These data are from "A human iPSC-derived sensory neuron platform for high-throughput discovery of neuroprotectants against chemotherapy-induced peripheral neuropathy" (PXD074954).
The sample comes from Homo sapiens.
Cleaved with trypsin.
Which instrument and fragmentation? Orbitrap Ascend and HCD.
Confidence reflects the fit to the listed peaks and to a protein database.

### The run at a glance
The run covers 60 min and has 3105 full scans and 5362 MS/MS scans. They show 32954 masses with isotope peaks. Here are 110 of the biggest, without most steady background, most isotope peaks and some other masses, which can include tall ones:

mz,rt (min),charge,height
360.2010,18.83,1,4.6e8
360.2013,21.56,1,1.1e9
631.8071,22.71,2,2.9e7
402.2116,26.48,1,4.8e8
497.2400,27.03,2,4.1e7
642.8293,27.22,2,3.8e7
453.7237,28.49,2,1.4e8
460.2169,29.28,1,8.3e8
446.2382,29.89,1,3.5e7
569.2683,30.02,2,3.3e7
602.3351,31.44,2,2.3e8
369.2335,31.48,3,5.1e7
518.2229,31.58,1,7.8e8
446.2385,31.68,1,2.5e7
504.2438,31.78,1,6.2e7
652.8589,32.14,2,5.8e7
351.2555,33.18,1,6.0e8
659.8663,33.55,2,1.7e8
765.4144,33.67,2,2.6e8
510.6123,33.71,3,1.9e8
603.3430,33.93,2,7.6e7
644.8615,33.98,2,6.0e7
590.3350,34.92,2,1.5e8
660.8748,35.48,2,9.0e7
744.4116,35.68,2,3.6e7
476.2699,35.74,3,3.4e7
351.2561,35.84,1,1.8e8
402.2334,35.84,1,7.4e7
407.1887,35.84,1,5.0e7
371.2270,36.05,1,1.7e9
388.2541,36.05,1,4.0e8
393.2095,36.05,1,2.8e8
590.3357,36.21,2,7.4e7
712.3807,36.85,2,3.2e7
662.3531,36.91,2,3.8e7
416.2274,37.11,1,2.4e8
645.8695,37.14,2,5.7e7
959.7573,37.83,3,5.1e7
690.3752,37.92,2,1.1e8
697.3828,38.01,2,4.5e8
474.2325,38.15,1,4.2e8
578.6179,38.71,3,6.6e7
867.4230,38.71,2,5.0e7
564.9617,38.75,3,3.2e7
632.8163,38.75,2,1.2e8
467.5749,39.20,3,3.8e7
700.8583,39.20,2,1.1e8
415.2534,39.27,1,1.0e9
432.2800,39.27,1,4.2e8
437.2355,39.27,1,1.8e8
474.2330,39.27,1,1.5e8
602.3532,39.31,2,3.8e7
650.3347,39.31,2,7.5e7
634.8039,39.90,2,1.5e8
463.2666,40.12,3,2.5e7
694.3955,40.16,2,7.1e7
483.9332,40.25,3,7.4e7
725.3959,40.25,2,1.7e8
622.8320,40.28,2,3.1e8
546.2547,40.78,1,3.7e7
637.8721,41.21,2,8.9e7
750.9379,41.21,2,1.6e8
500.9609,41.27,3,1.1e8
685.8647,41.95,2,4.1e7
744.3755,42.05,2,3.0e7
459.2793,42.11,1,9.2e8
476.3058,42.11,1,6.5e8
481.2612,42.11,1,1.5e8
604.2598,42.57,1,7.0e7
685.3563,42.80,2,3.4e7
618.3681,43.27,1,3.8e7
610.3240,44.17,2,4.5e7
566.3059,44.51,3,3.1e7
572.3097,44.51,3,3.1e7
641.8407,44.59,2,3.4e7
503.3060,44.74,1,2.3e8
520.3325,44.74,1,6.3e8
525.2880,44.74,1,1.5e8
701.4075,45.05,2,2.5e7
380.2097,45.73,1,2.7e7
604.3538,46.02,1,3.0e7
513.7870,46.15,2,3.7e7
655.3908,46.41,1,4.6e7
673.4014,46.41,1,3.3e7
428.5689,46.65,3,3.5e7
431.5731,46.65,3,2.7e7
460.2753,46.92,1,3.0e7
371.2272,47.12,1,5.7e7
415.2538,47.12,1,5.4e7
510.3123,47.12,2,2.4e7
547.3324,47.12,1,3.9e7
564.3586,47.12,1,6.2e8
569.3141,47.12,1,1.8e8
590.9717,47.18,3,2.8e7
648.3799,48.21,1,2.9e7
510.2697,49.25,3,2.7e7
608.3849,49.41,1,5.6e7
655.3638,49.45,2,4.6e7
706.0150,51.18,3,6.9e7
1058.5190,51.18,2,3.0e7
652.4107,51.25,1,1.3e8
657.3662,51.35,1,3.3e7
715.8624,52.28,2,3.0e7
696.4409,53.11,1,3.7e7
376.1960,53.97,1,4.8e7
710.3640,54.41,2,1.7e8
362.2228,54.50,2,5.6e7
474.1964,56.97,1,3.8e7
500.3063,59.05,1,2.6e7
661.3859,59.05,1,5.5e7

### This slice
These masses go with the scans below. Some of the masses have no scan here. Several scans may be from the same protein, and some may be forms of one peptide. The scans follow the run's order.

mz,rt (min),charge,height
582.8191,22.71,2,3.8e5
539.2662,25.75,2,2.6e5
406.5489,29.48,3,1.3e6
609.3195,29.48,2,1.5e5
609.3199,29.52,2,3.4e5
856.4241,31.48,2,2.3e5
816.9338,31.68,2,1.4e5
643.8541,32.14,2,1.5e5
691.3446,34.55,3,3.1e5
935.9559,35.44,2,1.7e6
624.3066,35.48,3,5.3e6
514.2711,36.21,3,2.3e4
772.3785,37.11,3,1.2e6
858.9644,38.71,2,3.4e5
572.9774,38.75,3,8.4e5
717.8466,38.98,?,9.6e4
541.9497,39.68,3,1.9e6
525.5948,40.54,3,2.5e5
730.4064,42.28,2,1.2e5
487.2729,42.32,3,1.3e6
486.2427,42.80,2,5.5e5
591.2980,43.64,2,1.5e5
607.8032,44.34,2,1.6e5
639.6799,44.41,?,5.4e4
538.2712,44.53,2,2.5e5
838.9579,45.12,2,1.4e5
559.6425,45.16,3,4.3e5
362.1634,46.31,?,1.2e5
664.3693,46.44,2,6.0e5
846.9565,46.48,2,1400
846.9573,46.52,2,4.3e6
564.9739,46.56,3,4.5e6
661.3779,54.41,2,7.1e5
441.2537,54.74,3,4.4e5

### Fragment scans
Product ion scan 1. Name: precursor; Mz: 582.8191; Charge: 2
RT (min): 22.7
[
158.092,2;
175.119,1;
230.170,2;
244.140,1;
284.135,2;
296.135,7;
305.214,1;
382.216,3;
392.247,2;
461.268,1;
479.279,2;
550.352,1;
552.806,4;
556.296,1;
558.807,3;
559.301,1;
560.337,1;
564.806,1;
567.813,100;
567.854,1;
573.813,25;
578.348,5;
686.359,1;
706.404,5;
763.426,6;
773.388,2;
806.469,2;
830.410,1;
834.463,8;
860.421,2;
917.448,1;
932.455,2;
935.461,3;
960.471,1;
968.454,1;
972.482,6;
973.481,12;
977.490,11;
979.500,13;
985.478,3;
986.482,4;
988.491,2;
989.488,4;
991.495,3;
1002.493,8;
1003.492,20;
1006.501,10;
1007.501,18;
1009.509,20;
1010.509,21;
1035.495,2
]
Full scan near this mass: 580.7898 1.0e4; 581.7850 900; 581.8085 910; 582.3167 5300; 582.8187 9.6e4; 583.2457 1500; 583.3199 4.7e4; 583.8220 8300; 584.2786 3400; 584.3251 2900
Proposed sequence: [TMTpro]-SSVQGASS[Dehydrated]R
Probability: 75%
Could also be: [TMTpro]-SSVQGAS[Dehydrated]SR, 10%
Source protein: BAG family molecular chaperone regulator 3 (BAG3, O95817)
What each peak is, assuming the first: 158.092: y1-NH3 | 175.119: y1 | 244.140: y2 | 305.214: whole tag | 392.247: b1 | 461.268: b2-H2O | 479.279: b2 | 550.352: a3 | 560.337: b3-H2O | 573.813: p-H2O²⁺ | 578.348: b3 | 686.359: y7 | 706.404: b4 | 763.426: b5 | 773.388: y8 | 806.469: a6 | 834.463: b6 | 973.481: b8-NH3

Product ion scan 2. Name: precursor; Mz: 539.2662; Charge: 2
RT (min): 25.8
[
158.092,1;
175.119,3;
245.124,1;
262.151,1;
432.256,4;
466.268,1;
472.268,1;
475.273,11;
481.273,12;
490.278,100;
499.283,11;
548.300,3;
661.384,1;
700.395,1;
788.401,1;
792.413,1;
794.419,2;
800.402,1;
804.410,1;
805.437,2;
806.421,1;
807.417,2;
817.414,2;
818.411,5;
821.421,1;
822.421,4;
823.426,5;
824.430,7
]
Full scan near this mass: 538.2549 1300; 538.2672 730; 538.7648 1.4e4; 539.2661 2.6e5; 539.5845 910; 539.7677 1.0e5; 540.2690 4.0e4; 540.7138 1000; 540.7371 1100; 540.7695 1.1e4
Proposed sequence: [TMTpro]-SSS[Phospho]LGSR
Probability: 40%
Could also be: [TMTpro]-S[Phospho]SSLGSR, 35%; [TMTpro]-SS[Phospho]SLGSR, 25%
Source protein: Serine/threonine-protein kinase MRCK beta (CDC42BPB, Q9Y5S2)
What each peak is, assuming the first: 158.092: y1-NH3 | 175.119: y1 | 245.124: y2-NH3 | 262.151: y2 | 432.256: y4 | 490.278: p-H3PO4²⁺ | 548.300: b3-H3PO4 | 661.384: b4-H3PO4 | 805.437: b6-H3PO4

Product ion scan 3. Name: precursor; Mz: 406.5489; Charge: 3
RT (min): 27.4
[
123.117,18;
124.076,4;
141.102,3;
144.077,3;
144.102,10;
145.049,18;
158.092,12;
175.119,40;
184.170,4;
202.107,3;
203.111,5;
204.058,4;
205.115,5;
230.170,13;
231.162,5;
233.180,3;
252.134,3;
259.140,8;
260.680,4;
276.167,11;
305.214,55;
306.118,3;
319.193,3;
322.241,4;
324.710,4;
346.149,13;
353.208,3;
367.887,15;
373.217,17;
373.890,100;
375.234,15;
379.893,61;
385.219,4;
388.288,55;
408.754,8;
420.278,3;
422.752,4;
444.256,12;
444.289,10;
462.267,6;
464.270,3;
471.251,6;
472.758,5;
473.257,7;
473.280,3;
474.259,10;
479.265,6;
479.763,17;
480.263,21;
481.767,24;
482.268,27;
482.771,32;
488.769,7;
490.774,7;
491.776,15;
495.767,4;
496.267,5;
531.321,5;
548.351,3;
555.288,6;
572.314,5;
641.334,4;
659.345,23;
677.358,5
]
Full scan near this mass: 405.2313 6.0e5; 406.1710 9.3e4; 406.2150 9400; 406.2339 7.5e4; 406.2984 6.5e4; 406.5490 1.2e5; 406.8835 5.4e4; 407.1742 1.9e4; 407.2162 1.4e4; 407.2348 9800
Proposed sequence: [TMTpro]-RSQS[Phospho]VTR
Probability: 98%
Source protein: Cdc42 effector protein 4 (CDC42EP4, Q9H3Q1)
What each peak is: 158.092: y1-NH3 | 175.119: y1 | 231.162: b1²⁺ | 259.140: y2-NH3 | 276.167: y2 | 305.214: whole tag | 373.217: b4-H3PO4²⁺ | 373.890: p-H3PO4³⁺ | 375.234: y3 | 422.752: b5-H3PO4²⁺ | 444.256: y4-H3PO4 | 473.280: b6-H3PO4²⁺ | 531.321: b2-NH3 | 548.351: b2 | 572.314: y5-H3PO4 | 659.345: y6-H3PO4

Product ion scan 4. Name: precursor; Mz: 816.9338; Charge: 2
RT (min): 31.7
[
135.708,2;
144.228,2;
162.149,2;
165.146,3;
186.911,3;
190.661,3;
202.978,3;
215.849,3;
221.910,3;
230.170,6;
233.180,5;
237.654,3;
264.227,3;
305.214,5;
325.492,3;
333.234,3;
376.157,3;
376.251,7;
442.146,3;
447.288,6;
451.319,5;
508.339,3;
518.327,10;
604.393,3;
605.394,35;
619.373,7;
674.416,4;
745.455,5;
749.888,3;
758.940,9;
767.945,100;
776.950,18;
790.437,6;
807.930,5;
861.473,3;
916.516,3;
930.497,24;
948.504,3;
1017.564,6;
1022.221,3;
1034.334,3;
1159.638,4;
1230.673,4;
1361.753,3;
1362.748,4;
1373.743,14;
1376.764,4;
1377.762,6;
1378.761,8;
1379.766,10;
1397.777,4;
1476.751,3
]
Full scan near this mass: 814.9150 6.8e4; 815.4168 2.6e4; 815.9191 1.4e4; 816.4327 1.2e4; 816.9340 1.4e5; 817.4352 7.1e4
Proposed sequence: [TMTpro]-AAATGNAS[Phospho]PGK[TMTpro]
Probability: 99%
Source protein: Lysine-specific histone demethylase 2 (KDM1B, Q8NB78)
What each peak is: 305.214: whole tag | 376.251: b1 | 447.288: b2 | 451.319: y1 | 508.339: y2 | 518.327: b3 | 605.394: y3 | 619.373: b4 | 674.416: y4-H3PO4 | 745.455: y5-H3PO4 | 767.945: p-H3PO4²⁺ | 790.437: b6 | 807.930: p-H2O²⁺ | 861.473: b7 | 916.516: y7-H3PO4 | 930.497: b8-H3PO4 | 1017.564: y8-H3PO4 | 1159.638: y10-H3PO4

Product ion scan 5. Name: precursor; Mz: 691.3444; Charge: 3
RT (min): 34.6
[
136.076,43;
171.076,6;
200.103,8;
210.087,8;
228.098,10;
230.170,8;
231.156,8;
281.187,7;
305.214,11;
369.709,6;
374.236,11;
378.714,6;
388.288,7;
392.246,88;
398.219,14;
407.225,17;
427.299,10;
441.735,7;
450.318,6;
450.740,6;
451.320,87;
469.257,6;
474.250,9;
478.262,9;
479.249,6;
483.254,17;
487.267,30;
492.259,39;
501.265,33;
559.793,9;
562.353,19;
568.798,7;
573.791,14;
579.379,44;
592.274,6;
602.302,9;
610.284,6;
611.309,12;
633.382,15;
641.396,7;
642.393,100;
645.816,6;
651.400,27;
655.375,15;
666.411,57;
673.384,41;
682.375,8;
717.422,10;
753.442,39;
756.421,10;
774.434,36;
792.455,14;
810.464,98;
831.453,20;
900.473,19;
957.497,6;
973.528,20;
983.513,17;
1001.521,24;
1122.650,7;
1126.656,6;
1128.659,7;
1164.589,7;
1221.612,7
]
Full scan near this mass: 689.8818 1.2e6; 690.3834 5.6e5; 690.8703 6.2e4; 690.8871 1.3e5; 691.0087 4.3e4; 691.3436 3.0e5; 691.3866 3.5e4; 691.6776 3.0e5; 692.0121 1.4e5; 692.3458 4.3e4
Proposed sequence: [TMTpro]-SPPSTGS[Phospho]TYGSSQK[TMTpro]
Probability: 95%
Source protein: Thyroid hormone receptor-associated protein 3 (THRAP3, Q9Y2W1)
What each peak is: 136.076: imm. Y | 305.214: whole tag | 392.246: b1 | 451.320: y1 | 478.262: y6-H2O²⁺ | 487.267: y6²⁺ | 562.353: y2-NH3 | 579.379: y2 | 655.375: b4-H2O | 666.411: y3 | 673.384: b4 | 753.442: y4 | 756.421: b5-H2O | 774.434: b5 | 792.455: y5-H2O | 810.464: y5 | 831.453: b6 | 900.473: b7-H3PO4 | 973.528: y6 | 1001.521: b8-H3PO4 | 1164.589: b9-H3PO4 | 1221.612: b10-H3PO4

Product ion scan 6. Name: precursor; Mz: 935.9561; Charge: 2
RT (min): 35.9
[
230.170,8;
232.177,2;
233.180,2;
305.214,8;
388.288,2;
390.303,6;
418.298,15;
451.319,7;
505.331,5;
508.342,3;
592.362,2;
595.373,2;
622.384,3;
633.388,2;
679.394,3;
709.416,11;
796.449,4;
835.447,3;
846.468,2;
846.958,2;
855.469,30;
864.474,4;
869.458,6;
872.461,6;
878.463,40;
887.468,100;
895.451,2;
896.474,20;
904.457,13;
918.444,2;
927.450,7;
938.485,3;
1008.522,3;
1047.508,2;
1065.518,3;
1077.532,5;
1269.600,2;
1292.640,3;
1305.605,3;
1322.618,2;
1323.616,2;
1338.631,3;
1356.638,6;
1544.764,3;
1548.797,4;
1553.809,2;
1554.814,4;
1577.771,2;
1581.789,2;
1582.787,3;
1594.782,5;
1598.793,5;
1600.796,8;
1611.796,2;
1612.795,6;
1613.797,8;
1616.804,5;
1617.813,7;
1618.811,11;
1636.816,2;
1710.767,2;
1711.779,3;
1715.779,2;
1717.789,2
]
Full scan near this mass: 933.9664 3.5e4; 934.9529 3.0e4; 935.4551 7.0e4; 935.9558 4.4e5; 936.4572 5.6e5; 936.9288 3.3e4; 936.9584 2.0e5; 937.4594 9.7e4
Proposed sequence: [TMTpro]-LSSSS[Phospho]SNDSGNK[TMTpro]
Probability: 45%
Could also be: [TMTpro]-LSSSSS[Phospho]NDSGNK[TMTpro], 40%
Source protein: Neuroblast differentiation-associated protein AHNAK (AHNAK, Q09666)
What each peak is, assuming the first: 305.214: whole tag | 390.303: a1 | 418.298: b1 | 451.319: y1 | 505.331: b2 | 592.362: b3 | 622.384: y3 | 679.394: b4 | 709.416: y4 | 835.447: b6-H3PO4 | 927.450: p-NH3²⁺ | 938.485: y6 | 1322.618: b11-H3PO4 | 1323.616: b11-H3PO4 M+1

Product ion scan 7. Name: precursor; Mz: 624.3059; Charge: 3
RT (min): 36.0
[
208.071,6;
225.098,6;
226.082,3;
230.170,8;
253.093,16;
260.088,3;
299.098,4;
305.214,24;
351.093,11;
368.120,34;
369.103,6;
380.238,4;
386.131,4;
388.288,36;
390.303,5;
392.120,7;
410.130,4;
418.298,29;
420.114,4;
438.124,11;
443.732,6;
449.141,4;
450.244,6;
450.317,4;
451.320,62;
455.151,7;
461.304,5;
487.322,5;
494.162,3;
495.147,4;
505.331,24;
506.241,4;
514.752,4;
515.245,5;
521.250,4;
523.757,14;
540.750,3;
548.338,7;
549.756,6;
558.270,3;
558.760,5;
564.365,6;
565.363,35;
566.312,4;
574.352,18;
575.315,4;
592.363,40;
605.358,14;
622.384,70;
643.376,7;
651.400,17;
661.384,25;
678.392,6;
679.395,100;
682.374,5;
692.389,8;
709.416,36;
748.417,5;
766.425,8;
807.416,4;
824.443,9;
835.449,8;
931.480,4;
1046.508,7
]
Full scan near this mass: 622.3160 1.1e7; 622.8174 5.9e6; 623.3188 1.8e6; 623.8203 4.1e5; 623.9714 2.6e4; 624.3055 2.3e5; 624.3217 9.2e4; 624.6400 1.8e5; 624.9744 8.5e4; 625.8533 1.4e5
Proposed sequence: [TMTpro]-LSSSSS[Phospho]NDSGNK[TMTpro]
Probability: 95%
Source protein: Neuroblast differentiation-associated protein AHNAK (AHNAK, Q09666)
What each peak is: 260.088: DSG internal | 305.214: whole tag | 390.303: a1 | 418.298: b1 | 451.320: y1 | 487.322: b2-H2O | 505.331: b2 | 548.338: y2-NH3 | 564.365: a3 | 565.363: y2 | 574.352: b3-H2O | 592.363: b3 | 605.358: y3-NH3 | 622.384: y3 | 651.400: a4 | 661.384: b4-H2O | 679.395: b4 | 692.389: y4-NH3 | 709.416: y4 | 748.417: b5-H2O | 766.425: b5 | 807.416: y5-NH3 | 824.443: y5 | 835.449: b6-H3PO4

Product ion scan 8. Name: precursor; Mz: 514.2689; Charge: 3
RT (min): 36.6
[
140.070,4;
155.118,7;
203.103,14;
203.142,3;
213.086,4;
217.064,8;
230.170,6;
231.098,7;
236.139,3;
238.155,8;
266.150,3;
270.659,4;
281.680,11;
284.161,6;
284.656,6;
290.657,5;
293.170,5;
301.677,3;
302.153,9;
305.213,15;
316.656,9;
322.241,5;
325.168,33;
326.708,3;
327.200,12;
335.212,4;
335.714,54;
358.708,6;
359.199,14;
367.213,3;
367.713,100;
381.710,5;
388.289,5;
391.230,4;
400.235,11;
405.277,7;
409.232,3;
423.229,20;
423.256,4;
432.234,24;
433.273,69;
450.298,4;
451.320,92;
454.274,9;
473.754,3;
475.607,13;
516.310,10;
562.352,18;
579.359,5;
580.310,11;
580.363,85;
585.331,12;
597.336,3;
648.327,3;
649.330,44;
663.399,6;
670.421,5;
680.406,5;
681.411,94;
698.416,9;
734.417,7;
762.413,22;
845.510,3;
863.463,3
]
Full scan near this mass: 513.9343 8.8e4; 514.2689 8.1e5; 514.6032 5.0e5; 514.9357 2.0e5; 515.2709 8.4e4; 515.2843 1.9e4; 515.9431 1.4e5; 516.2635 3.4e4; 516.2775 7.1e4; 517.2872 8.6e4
Proposed sequence: [TMTpro]-QM[Oxidation]S[Phospho]LTEK[TMTpro]
Probability: 99%
Source protein: Disabled homolog 2-interacting protein (DAB2IP, Q5VWQ8)
What each peak is: 203.103: TE-CO internal | 213.086: TE-H2O internal | 231.098: TE internal | 281.680: y2-H2O²⁺ | 305.213: whole tag | 405.277: a1 | 433.273: b1 | 451.320: y1 | 516.310: b2-CH4SO | 562.352: y2-H2O | 580.310: b2 | 580.363: y2 | 649.330: b3-H3PO4 | 663.399: y3-H2O | 681.411: y3 | 762.413: b4-H3PO4 | 863.463: b5-H3PO4

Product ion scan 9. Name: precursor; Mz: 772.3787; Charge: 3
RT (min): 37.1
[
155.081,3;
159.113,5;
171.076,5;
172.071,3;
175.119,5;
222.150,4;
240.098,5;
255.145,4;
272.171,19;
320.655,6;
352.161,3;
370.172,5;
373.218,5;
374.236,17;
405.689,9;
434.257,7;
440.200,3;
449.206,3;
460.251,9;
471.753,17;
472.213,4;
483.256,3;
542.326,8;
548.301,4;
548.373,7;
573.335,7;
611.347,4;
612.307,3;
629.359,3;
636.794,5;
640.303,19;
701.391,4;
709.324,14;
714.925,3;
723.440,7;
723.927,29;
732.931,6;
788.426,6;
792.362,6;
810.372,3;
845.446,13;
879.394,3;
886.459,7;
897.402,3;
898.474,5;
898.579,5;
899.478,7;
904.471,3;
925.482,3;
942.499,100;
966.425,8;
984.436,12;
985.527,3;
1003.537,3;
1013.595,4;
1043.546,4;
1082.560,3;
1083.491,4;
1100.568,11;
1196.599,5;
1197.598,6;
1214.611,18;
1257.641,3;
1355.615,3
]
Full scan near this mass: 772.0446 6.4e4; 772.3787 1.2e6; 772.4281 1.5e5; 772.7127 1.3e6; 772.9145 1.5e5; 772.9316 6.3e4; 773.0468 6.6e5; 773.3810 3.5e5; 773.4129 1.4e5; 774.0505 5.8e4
Proposed sequence: [TMTpro]-S[Phospho]PASTSSVNGTPGSQLSTPR
Probability: 99%
Source protein: Serine/threonine-protein kinase DCLK1 (DCLK1, O15075)
What each peak is: 155.081: PG internal | 172.071: NG internal | 175.119: y1 | 255.145: y2-NH3 | 272.171: y2 | 370.172: NGTP internal | 373.218: y3 | 460.251: y4 | 471.753: y9²⁺ | 472.213: b1 | 483.256: PGSQL internal | 542.326: b3-H3PO4 | 573.335: y5 | 612.307: a3 | 629.359: b4-H3PO4 | 640.303: b3 | 701.391: y6 | 709.324: b4-H2O | 788.426: y7 | 810.372: b5-H2O | 845.446: y8 | 897.402: b6-H2O | 904.471: b7-H3PO4 | 925.482: y9-NH3 | 942.499: y9 | 984.436: b7-H2O | 1003.537: b8-H3PO4 | 1043.546: y10 | 1082.560: y11-H2O | 1100.568: y11 | 1196.599: y12-H2O | 1197.598: y12-H2O M+1 | 1214.611: y12 | 1355.615: b11-H2O

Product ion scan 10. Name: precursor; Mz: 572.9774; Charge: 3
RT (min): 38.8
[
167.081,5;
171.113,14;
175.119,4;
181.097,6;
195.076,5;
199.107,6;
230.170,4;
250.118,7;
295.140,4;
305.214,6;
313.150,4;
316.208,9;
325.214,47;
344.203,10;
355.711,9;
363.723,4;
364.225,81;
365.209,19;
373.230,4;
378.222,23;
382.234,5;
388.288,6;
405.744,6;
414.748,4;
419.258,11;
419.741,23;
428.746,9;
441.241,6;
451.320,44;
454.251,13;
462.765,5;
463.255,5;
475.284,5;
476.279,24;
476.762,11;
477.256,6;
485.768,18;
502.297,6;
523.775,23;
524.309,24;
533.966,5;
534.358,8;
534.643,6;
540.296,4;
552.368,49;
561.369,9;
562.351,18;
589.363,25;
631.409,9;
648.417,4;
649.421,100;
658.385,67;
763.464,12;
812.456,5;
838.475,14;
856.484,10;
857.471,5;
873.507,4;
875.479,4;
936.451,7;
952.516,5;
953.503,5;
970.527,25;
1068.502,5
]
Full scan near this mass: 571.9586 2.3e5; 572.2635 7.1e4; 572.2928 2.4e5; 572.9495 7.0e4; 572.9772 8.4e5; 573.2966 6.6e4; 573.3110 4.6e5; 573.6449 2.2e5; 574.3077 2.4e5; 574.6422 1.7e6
Proposed sequence: [TMTpro]-NGIS[Phospho]PTNPTK[TMTpro]
Probability: 99%
Source protein: Disabled homolog 2-interacting protein (DAB2IP, Q5VWQ8) (or a close relative)
What each peak is: 171.113: GI internal | 181.097: PT-H2O internal | 199.107: PT internal | 295.140: PTN-H2O internal | 305.214: whole tag | 313.150: PTN internal | 316.208: y3-H2O²⁺ | 325.214: y3²⁺ | 373.230: y4-H2O²⁺ | 382.234: y4²⁺ | 419.258: b1 | 451.320: y1 | 476.279: b2 | 534.358: y2-H2O | 552.368: y2 | 561.369: a3 | 589.363: b3 | 631.409: y3-H2O | 649.421: y3 | 658.385: b4-H3PO4 | 763.464: y4 | 856.484: b6-H3PO4 | 936.451: b6-H2O | 970.527: b7-H3PO4 | 1068.502: b7

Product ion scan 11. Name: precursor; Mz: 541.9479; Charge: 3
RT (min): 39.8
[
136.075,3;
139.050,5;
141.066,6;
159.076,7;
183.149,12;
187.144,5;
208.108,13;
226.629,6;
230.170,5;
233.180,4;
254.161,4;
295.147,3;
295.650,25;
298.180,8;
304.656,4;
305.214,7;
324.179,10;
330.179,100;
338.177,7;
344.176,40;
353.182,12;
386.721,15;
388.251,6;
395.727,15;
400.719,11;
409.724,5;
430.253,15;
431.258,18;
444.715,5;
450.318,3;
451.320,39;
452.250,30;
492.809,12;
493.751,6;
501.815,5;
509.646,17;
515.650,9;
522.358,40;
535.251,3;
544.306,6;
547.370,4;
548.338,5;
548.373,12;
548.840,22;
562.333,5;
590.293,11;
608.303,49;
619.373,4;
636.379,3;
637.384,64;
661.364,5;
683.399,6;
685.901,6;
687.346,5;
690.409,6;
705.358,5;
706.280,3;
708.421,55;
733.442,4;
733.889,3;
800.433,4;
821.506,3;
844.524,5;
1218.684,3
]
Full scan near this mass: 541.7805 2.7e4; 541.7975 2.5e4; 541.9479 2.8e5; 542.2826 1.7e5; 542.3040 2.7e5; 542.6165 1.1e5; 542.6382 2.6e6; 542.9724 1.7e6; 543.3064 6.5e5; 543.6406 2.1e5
Proposed sequence: [TMTpro]-M[Oxidation]SS[Phospho]PLADAK[TMTpro]
Probability: 65%
Could also be: [TMTpro]-M[Oxidation]S[Phospho]SPLADAK[TMTpro], 30%
Source protein: Nuclear pore complex protein Nup153 (NUP153, P49790)
What each peak is, assuming the first: 305.214: whole tag | 451.320: y1 | 452.250: b1 | 522.358: y2 | 608.303: b3-H3PO4 | 619.373: y3-H2O | 637.384: y3 | 690.409: y4-H2O | 705.358: b4-H3PO4 | 706.280: b3 | 708.421: y4 | 821.506: y5

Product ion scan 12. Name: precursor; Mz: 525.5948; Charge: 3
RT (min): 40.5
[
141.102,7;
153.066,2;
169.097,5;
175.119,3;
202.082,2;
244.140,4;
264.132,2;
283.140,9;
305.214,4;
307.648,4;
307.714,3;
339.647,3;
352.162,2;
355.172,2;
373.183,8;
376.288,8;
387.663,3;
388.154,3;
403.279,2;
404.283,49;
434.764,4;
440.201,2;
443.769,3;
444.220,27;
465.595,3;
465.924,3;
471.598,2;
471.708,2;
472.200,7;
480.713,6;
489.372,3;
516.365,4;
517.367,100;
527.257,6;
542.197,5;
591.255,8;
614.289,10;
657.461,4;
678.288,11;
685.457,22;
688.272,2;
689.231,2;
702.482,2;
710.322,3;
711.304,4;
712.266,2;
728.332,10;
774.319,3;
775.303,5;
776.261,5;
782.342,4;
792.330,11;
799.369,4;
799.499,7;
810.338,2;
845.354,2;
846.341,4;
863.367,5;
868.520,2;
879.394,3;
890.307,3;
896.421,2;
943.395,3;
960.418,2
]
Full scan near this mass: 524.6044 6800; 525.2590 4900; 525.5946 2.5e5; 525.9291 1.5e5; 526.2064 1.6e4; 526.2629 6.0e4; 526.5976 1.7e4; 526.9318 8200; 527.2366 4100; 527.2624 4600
Proposed sequence: [TMTpro]-VLPANSM[Oxidation]AES[Phospho]R
Probability: 90%
Source protein: Plasma membrane calcium-transporting ATPase 4 (ATP2B4, P23634)
What each peak is: 141.102: PA-CO internal | 169.097: PA internal | 175.119: y1 | 202.082: NS internal | 244.140: y2-H3PO4 | 283.140: PAN internal | 305.214: whole tag | 339.647: y6-H3PO4²⁺ | 373.183: y3-H3PO4 | 376.288: a1 | 404.283: b1 | 444.220: y4-H3PO4 | 480.713: y9-H3PO4²⁺ | 489.372: a2 | 517.367: b2 | 542.197: y4 | 591.255: y5-H3PO4 | 657.461: a4 | 678.288: y6-H3PO4 | 685.457: b4 | 689.231: y5 | 712.266: y6-CH4SO | 776.261: y6 | 792.330: y7-H3PO4 | 799.499: b5 | 863.367: y8-H3PO4 | 868.520: b6-H2O | 890.307: y7 | 960.418: y9-H3PO4

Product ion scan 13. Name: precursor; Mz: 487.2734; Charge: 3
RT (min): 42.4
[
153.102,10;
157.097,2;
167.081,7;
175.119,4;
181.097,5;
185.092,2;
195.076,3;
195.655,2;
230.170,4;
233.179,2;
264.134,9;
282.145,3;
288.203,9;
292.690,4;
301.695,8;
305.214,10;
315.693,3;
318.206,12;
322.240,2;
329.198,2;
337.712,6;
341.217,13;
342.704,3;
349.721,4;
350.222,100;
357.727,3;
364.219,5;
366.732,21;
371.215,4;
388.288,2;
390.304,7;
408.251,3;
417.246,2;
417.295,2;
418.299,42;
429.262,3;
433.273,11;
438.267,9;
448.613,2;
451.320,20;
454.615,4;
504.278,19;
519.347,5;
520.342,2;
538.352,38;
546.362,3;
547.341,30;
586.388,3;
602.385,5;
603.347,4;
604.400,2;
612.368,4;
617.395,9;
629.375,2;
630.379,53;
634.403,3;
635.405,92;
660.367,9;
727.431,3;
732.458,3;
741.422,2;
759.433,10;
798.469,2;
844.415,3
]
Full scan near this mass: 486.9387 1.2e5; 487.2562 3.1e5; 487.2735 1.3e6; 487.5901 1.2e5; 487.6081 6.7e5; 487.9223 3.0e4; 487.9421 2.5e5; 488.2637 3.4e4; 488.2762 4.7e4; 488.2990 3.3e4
Proposed sequence: [TMTpro]-LET[Phospho]PPSK[TMTpro]
Probability: 99%
Source protein: Nuclear pore complex protein Nup214 (NUP214, P35658)
What each peak is: 157.097: PS-CO internal | 167.081: PS-H2O internal | 185.092: PS internal | 264.134: PPS-H2O internal | 282.145: PPS internal | 305.214: whole tag | 318.206: y3²⁺ | 357.727: y4-H2O²⁺ | 366.732: y4²⁺ | 390.304: a1 | 408.251: y5-H3PO4²⁺ | 418.299: b1 | 451.320: y1 | 454.615: p-H3PO4³⁺ | 519.347: a2 | 520.342: y2-H2O | 538.352: y2 | 547.341: b2 | 617.395: y3-H2O | 630.379: b3-H3PO4 | 635.405: y3 | 727.431: b4-H3PO4 | 732.458: y4

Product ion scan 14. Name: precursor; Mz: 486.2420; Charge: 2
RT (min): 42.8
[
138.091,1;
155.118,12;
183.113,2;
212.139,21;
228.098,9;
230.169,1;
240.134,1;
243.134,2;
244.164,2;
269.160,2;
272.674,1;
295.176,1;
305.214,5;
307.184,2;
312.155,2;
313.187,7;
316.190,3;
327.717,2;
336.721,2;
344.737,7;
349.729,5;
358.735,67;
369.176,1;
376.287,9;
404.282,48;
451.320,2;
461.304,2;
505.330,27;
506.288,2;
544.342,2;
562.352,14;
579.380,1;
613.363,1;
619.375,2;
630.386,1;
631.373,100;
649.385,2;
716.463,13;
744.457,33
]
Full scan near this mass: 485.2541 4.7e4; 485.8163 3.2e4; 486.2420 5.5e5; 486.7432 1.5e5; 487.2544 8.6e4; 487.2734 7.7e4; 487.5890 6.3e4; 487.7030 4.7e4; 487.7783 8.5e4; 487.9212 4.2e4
Proposed sequence: unidentified

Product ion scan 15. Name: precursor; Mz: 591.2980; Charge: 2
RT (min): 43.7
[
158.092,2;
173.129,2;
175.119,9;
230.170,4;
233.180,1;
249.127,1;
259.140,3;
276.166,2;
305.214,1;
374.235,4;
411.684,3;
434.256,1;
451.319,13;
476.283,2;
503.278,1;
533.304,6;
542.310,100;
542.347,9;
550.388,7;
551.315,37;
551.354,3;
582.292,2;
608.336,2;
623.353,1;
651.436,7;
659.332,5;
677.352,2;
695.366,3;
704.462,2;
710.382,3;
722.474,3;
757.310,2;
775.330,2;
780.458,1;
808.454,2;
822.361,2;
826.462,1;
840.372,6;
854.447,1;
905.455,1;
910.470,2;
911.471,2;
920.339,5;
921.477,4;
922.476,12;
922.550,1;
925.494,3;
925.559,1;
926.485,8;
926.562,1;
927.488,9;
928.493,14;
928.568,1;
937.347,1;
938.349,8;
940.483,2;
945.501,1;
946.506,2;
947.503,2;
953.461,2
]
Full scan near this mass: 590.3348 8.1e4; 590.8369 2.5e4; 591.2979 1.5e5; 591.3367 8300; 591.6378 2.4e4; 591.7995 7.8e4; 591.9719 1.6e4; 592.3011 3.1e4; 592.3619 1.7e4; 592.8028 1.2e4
Proposed sequence: [TMTpro]-S[Phospho]SFSITR
Probability: 98%
Source protein: Thyroid hormone receptor-associated protein 3 (THRAP3, Q9Y2W1)
What each peak is: 158.092: y1-NH3 | 175.119: y1 | 259.140: y2-NH3 | 276.166: y2 | 305.214: whole tag | 476.283: y4 | 542.310: p-H3PO4²⁺ | 582.292: p-H2O²⁺ | 608.336: b3-H3PO4 | 623.353: y5 | 695.366: b4-H3PO4 | 710.382: y6 | 775.330: b4-H2O | 808.454: b5-H3PO4

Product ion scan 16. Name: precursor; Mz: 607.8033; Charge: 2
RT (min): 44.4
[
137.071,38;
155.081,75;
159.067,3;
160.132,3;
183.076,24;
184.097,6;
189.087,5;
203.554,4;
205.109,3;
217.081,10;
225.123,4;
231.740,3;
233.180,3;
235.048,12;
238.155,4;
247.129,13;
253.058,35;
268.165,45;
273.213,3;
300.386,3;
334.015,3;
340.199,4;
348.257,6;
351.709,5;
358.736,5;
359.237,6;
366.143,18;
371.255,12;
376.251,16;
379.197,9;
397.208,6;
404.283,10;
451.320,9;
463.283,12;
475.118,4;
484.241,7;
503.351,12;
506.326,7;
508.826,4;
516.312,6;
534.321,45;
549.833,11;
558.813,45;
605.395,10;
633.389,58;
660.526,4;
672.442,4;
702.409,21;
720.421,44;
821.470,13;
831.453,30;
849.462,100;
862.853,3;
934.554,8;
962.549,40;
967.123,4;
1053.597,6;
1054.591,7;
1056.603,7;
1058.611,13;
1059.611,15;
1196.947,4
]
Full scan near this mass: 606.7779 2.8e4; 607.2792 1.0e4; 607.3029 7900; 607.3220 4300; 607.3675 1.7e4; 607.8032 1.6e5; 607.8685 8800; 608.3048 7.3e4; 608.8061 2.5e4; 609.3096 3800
Proposed sequence: no reliable match

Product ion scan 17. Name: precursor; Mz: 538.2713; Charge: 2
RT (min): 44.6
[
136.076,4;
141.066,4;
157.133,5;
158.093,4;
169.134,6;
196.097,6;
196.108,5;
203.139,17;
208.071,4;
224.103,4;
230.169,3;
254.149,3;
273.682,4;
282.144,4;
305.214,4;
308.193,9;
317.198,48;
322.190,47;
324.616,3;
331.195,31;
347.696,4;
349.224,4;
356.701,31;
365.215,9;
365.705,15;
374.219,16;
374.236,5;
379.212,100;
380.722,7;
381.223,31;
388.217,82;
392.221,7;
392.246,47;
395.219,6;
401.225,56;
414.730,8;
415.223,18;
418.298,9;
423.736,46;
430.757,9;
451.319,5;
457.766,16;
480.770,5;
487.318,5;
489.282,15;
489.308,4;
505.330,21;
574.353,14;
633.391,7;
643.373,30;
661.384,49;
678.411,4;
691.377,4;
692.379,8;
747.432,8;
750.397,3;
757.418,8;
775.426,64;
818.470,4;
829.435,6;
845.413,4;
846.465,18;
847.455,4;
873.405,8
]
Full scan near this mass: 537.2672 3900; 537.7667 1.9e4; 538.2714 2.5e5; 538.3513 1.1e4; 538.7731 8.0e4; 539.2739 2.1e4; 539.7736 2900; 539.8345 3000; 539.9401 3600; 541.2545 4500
Proposed sequence: [TMTpro]-SISS[Phospho]NAL
Probability: 50%
Could also be: [TMTpro]-SIS[Phospho]SNAL, 50%
Source protein: Phosphatidylinositol-3,5-bisphosphate 3-phosphatase MTMR14 (MTMR14, Q8NCE2)
What each peak is, assuming the first: 203.139: y2 | 305.214: whole tag | 392.246: b1 | 487.318: b2-H2O | 489.282: p-H3PO4²⁺ | 505.330: b2 | 574.353: b3-H2O | 661.384: b4-H3PO4 | 775.426: b5-H3PO4 | 845.413: a5 | 846.465: b6-H3PO4 | 873.405: b5

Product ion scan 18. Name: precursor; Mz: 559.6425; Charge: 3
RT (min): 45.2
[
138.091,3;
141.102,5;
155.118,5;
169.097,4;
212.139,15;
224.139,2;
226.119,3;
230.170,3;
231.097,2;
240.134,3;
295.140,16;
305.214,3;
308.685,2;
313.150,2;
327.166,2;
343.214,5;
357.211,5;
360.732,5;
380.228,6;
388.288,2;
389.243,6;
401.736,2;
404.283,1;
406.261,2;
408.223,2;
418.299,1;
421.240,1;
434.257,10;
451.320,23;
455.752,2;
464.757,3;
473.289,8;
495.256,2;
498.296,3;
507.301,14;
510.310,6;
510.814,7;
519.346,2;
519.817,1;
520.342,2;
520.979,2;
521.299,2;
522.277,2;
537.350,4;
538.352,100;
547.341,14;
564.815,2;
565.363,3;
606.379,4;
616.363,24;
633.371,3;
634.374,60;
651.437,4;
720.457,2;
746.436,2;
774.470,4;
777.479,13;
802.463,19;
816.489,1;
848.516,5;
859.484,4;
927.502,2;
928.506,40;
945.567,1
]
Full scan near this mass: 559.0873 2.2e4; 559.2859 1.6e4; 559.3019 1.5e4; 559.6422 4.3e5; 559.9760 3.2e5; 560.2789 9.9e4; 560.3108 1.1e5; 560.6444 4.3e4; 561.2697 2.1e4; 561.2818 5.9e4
Proposed sequence: [TMTpro]-ELSPAGS[Phospho]ISK[TMTpro]
Probability: 99%
Source protein: Poly(A)-specific ribonuclease PARN (PARN, O95453)
What each peak is: 141.102: PA-CO internal | 169.097: PA internal | 226.119: PAG internal | 305.214: whole tag | 313.150: SPAG internal | 360.732: y4-H3PO4²⁺ | 389.243: y5-H3PO4²⁺ | 406.261: a1 | 434.257: b1 | 451.320: y1 | 473.289: y7-H3PO4²⁺ | 519.346: a2 | 520.342: y2-H2O | 522.277: y7²⁺ | 538.352: y2 | 547.341: b2 | 606.379: a3 | 616.363: b3-H2O | 634.374: b3 | 651.437: y3 | 720.457: y4-H3PO4 | 774.470: a5 | 777.479: y5-H3PO4 | 802.463: b5 | 848.516: y6-H3PO4 | 859.484: b6 | 928.506: b7-H3PO4 | 945.567: y7-H3PO4

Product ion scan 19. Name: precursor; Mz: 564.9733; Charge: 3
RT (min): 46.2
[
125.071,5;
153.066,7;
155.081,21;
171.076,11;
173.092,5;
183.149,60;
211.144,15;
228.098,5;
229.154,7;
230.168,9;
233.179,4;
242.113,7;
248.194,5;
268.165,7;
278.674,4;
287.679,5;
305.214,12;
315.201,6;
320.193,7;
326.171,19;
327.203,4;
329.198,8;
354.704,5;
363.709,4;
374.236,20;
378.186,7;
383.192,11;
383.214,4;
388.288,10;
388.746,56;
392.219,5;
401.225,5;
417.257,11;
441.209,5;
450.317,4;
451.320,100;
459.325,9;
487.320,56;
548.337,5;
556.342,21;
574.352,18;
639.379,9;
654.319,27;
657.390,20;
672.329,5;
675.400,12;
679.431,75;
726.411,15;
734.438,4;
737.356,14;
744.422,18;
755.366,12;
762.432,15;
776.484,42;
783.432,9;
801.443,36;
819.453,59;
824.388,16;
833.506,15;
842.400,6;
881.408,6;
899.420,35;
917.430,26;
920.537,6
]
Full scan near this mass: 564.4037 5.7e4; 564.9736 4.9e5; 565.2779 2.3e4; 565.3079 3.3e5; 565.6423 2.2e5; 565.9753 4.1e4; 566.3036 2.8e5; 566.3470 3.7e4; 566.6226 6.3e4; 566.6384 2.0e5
Proposed sequence: [TMTpro]-S[Phospho]ISTSGPLDK[TMTpro]
Probability: 99%
Source protein: C-myc promoter-binding protein (DENND4A, Q7Z401)
What each peak is: 155.081: GP internal | 183.149: PL-CO internal | 211.144: PL internal | 242.113: SGP internal | 268.165: GPL internal | 305.214: whole tag | 326.171: PLD internal | 383.192: GPLD internal | 388.746: y4²⁺ | 417.257: y5²⁺ | 451.320: y1 | 487.320: b2-H3PO4 | 548.337: y2-H2O | 574.352: b3-H3PO4 | 654.319: b3-H2O | 672.329: b3 | 675.400: b4-H3PO4 | 679.431: y3 | 755.366: b4-H2O | 762.432: b5-H3PO4 | 776.484: y4 | 819.453: b6-H3PO4 | 833.506: y5 | 842.400: b5-H2O | 899.420: b6-H2O | 917.430: b6 | 920.537: y6

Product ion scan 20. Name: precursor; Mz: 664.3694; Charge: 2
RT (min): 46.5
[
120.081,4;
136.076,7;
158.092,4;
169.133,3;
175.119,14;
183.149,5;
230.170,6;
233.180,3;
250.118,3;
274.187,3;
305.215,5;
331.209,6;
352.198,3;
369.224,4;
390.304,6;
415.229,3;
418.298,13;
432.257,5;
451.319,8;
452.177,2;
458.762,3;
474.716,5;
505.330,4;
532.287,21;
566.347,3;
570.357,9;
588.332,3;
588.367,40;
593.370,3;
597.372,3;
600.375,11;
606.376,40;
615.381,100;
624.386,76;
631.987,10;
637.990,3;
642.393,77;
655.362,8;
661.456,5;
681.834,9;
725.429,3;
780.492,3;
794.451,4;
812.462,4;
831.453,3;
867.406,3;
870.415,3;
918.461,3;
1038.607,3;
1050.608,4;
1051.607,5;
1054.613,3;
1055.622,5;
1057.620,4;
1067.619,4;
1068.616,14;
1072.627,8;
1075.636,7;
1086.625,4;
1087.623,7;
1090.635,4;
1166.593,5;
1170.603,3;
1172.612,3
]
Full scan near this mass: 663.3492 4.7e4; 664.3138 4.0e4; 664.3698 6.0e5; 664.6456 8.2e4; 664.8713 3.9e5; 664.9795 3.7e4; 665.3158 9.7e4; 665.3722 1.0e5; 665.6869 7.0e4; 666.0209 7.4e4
Proposed sequence: [TMTpro]-IST[Phospho]PLTGVR
Probability: 98%
Source protein: Retinoblastoma-like protein 2 (RBL2, Q08999)
What each peak is: 158.092: y1-NH3 | 175.119: y1 | 274.187: y2 | 305.215: whole tag | 331.209: y3 | 390.304: a1 | 415.229: y4-NH3 | 418.298: b1 | 432.257: y4 | 505.330: b2 | 588.367: b3-H3PO4 | 615.381: p-H3PO4²⁺ | 624.386: y6-H2O | 642.393: y6 | 655.362: p-H2O²⁺ | 725.429: y7-H3PO4 | 812.462: y8-H3PO4

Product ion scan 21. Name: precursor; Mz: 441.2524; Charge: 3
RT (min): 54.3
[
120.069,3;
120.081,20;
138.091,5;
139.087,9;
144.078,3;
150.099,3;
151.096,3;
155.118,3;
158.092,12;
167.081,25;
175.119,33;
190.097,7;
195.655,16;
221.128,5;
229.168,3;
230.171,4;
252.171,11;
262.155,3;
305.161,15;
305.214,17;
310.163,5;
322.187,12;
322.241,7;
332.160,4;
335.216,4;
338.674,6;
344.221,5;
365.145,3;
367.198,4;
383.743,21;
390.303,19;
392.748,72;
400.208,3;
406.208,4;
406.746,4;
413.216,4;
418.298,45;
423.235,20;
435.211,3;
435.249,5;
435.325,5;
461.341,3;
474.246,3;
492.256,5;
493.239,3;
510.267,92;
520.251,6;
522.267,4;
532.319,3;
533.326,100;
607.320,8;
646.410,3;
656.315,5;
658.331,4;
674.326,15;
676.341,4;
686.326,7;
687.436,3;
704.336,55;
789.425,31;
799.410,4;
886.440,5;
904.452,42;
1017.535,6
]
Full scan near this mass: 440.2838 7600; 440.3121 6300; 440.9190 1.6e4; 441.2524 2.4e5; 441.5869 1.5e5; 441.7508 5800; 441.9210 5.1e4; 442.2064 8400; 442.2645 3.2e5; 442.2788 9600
Proposed sequence: [TMTpro]-IDIS[Dehydrated]PSTFR
Probability: 90%
Source protein: Thyroid hormone receptor-associated protein 3 (THRAP3, Q9Y2W1)
What each peak is: 120.081: imm. F | 139.087: S[Dehydrated]P-CO internal | 158.092: y1-NH3 | 167.081: S[Dehydrated]P internal | 175.119: y1 | 305.161: y2-NH3 | 305.214: whole tag | 322.187: y2 | 338.674: y6²⁺ | 367.198: IS[Dehydrated]PS internal | 390.303: a1 | 406.208: y3-NH3 | 418.298: b1 | 423.235: y3 | 435.249: p-H2O³⁺ | 492.256: y4-H2O | 493.239: y4-NH3 | 510.267: y4 | 533.326: b2 | 607.320: y5 | 646.410: b3 | 658.331: y6-H2O | 676.341: y6 | 789.425: y7 | 886.440: y8-H2O | 904.452: y8

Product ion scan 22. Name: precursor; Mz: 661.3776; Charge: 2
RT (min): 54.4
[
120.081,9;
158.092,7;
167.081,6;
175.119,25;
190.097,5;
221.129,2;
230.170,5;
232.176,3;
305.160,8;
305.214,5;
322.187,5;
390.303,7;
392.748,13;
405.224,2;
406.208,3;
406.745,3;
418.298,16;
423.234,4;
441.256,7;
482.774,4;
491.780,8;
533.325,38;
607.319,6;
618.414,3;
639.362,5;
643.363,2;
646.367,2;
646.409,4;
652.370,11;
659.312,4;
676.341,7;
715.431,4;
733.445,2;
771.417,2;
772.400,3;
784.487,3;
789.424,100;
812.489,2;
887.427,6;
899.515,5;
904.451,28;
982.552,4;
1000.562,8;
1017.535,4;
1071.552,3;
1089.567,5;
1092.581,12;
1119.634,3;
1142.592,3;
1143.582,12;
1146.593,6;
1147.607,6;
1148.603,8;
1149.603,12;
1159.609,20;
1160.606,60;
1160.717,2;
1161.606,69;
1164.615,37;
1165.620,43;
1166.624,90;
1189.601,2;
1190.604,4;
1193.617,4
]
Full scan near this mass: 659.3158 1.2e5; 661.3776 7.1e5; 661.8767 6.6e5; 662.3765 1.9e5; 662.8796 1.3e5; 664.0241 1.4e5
The same neutral mass as scan 21, in a different charge state and at about the same time. The peaks in common include that scan's b3, y1, y2, y3, y5, y6, y7 and y8.
Proposed sequence: [TMTpro]-IDIS[Dehydrated]PSTFR
Probability: 85%
Source protein: Thyroid hormone receptor-associated protein 3 (THRAP3, Q9Y2W1)
What each peak is: 120.081: imm. F | 158.092: y1-NH3 | 167.081: S[Dehydrated]P internal | 175.119: y1 | 305.160: y2-NH3 | 305.214: whole tag | 322.187: y2 | 390.303: a1 | 405.224: y3-H2O | 406.208: y3-NH3 | 418.298: b1 | 423.234: y3 | 533.325: b2 | 607.319: y5 | 618.414: a3 | 646.409: b3 | 652.370: p-H2O²⁺ | 659.312: y6-NH3 | 676.341: y6 | 715.431: b4 | 771.417: y7-H2O | 772.400: y7-NH3 | 784.487: a5 | 789.424: y7 | 812.489: b5 | 887.427: y8-NH3 | 899.515: b6 | 904.451: y8 | 982.552: b7-H2O | 1000.562: b7

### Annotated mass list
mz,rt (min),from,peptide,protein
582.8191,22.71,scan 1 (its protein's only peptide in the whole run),[TMTpro]-SSVQGASS[Dehydrated]R (site uncertain),BAG3 (rests on one peptide)
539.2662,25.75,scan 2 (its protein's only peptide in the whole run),[TMTpro]-SSS[Phospho]LGSR (site uncertain),CDC42BPB (rests on one peptide)
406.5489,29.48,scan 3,[TMTpro]-RSQS[Phospho]VTR,CDC42EP4
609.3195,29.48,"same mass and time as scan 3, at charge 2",[TMTpro]-RSQS[Phospho]VTR,CDC42EP4
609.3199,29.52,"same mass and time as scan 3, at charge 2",[TMTpro]-RSQS[Phospho]VTR,CDC42EP4
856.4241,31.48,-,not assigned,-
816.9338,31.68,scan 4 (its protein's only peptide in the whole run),[TMTpro]-AAATGNAS[Phospho]PGK[TMTpro],KDM1B (rests on one peptide)
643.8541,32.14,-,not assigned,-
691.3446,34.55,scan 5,[TMTpro]-SPPSTGS[Phospho]TYGSSQK[TMTpro],THRAP3
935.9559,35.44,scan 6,[TMTpro]-LSSSS[Phospho]SNDSGNK[TMTpro] (site uncertain),AHNAK
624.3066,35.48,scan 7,[TMTpro]-LSSSSS[Phospho]NDSGNK[TMTpro],AHNAK
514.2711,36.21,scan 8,[TMTpro]-QM[Oxidation]S[Phospho]LTEK[TMTpro],DAB2IP
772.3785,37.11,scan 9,[TMTpro]-S[Phospho]PASTSSVNGTPGSQLSTPR,DCLK1
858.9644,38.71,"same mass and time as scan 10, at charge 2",[TMTpro]-NGIS[Phospho]PTNPTK[TMTpro],DAB2IP (or a close relative)
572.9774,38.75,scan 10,[TMTpro]-NGIS[Phospho]PTNPTK[TMTpro],DAB2IP (or a close relative)
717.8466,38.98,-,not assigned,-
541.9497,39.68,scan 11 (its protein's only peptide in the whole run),[TMTpro]-M[Oxidation]SS[Phospho]PLADAK[TMTpro] (site uncertain),NUP153 (rests on one peptide)
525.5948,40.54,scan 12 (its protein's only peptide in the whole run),[TMTpro]-VLPANSM[Oxidation]AES[Phospho]R,ATP2B4 (rests on one peptide)
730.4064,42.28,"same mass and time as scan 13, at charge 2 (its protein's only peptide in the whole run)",[TMTpro]-LET[Phospho]PPSK[TMTpro],NUP214 (rests on one peptide)
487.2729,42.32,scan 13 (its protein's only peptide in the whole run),[TMTpro]-LET[Phospho]PPSK[TMTpro],NUP214 (rests on one peptide)
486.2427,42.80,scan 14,not assigned,-
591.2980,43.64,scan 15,[TMTpro]-S[Phospho]SFSITR,THRAP3
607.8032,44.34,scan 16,not assigned,-
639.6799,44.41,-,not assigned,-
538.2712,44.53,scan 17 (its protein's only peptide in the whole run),[TMTpro]-SISS[Phospho]NAL (site uncertain),MTMR14 (rests on one peptide)
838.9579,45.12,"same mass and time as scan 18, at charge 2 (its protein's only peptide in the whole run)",[TMTpro]-ELSPAGS[Phospho]ISK[TMTpro],PARN (rests on one peptide)
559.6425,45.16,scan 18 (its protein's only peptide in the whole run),[TMTpro]-ELSPAGS[Phospho]ISK[TMTpro],PARN (rests on one peptide)
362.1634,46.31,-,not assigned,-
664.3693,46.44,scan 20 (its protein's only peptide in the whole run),[TMTpro]-IST[Phospho]PLTGVR,RBL2 (rests on one peptide)
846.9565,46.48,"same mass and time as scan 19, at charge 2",[TMTpro]-S[Phospho]ISTSGPLDK[TMTpro],DENND4A
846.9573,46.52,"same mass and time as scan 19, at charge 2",[TMTpro]-S[Phospho]ISTSGPLDK[TMTpro],DENND4A
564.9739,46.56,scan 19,[TMTpro]-S[Phospho]ISTSGPLDK[TMTpro],DENND4A
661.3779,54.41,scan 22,[TMTpro]-IDIS[Dehydrated]PSTFR,THRAP3
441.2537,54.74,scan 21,[TMTpro]-IDIS[Dehydrated]PSTFR,THRAP3

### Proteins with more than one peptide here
- Scans 5, 15, 21 and 22: 3 peptides of Thyroid hormone receptor-associated protein 3 (THRAP3, Q9Y2W1). These scans cover residues 320-333, 559-565 and 679-687 of its 955 residues.
- Scans 8 and 10: 2 peptides of Disabled homolog 2-interacting protein (DAB2IP, Q5VWQ8). These scans cover residues 893-899 and 1165-1174 of its 1189 residues. 1 of the peptides could also come from a close relative.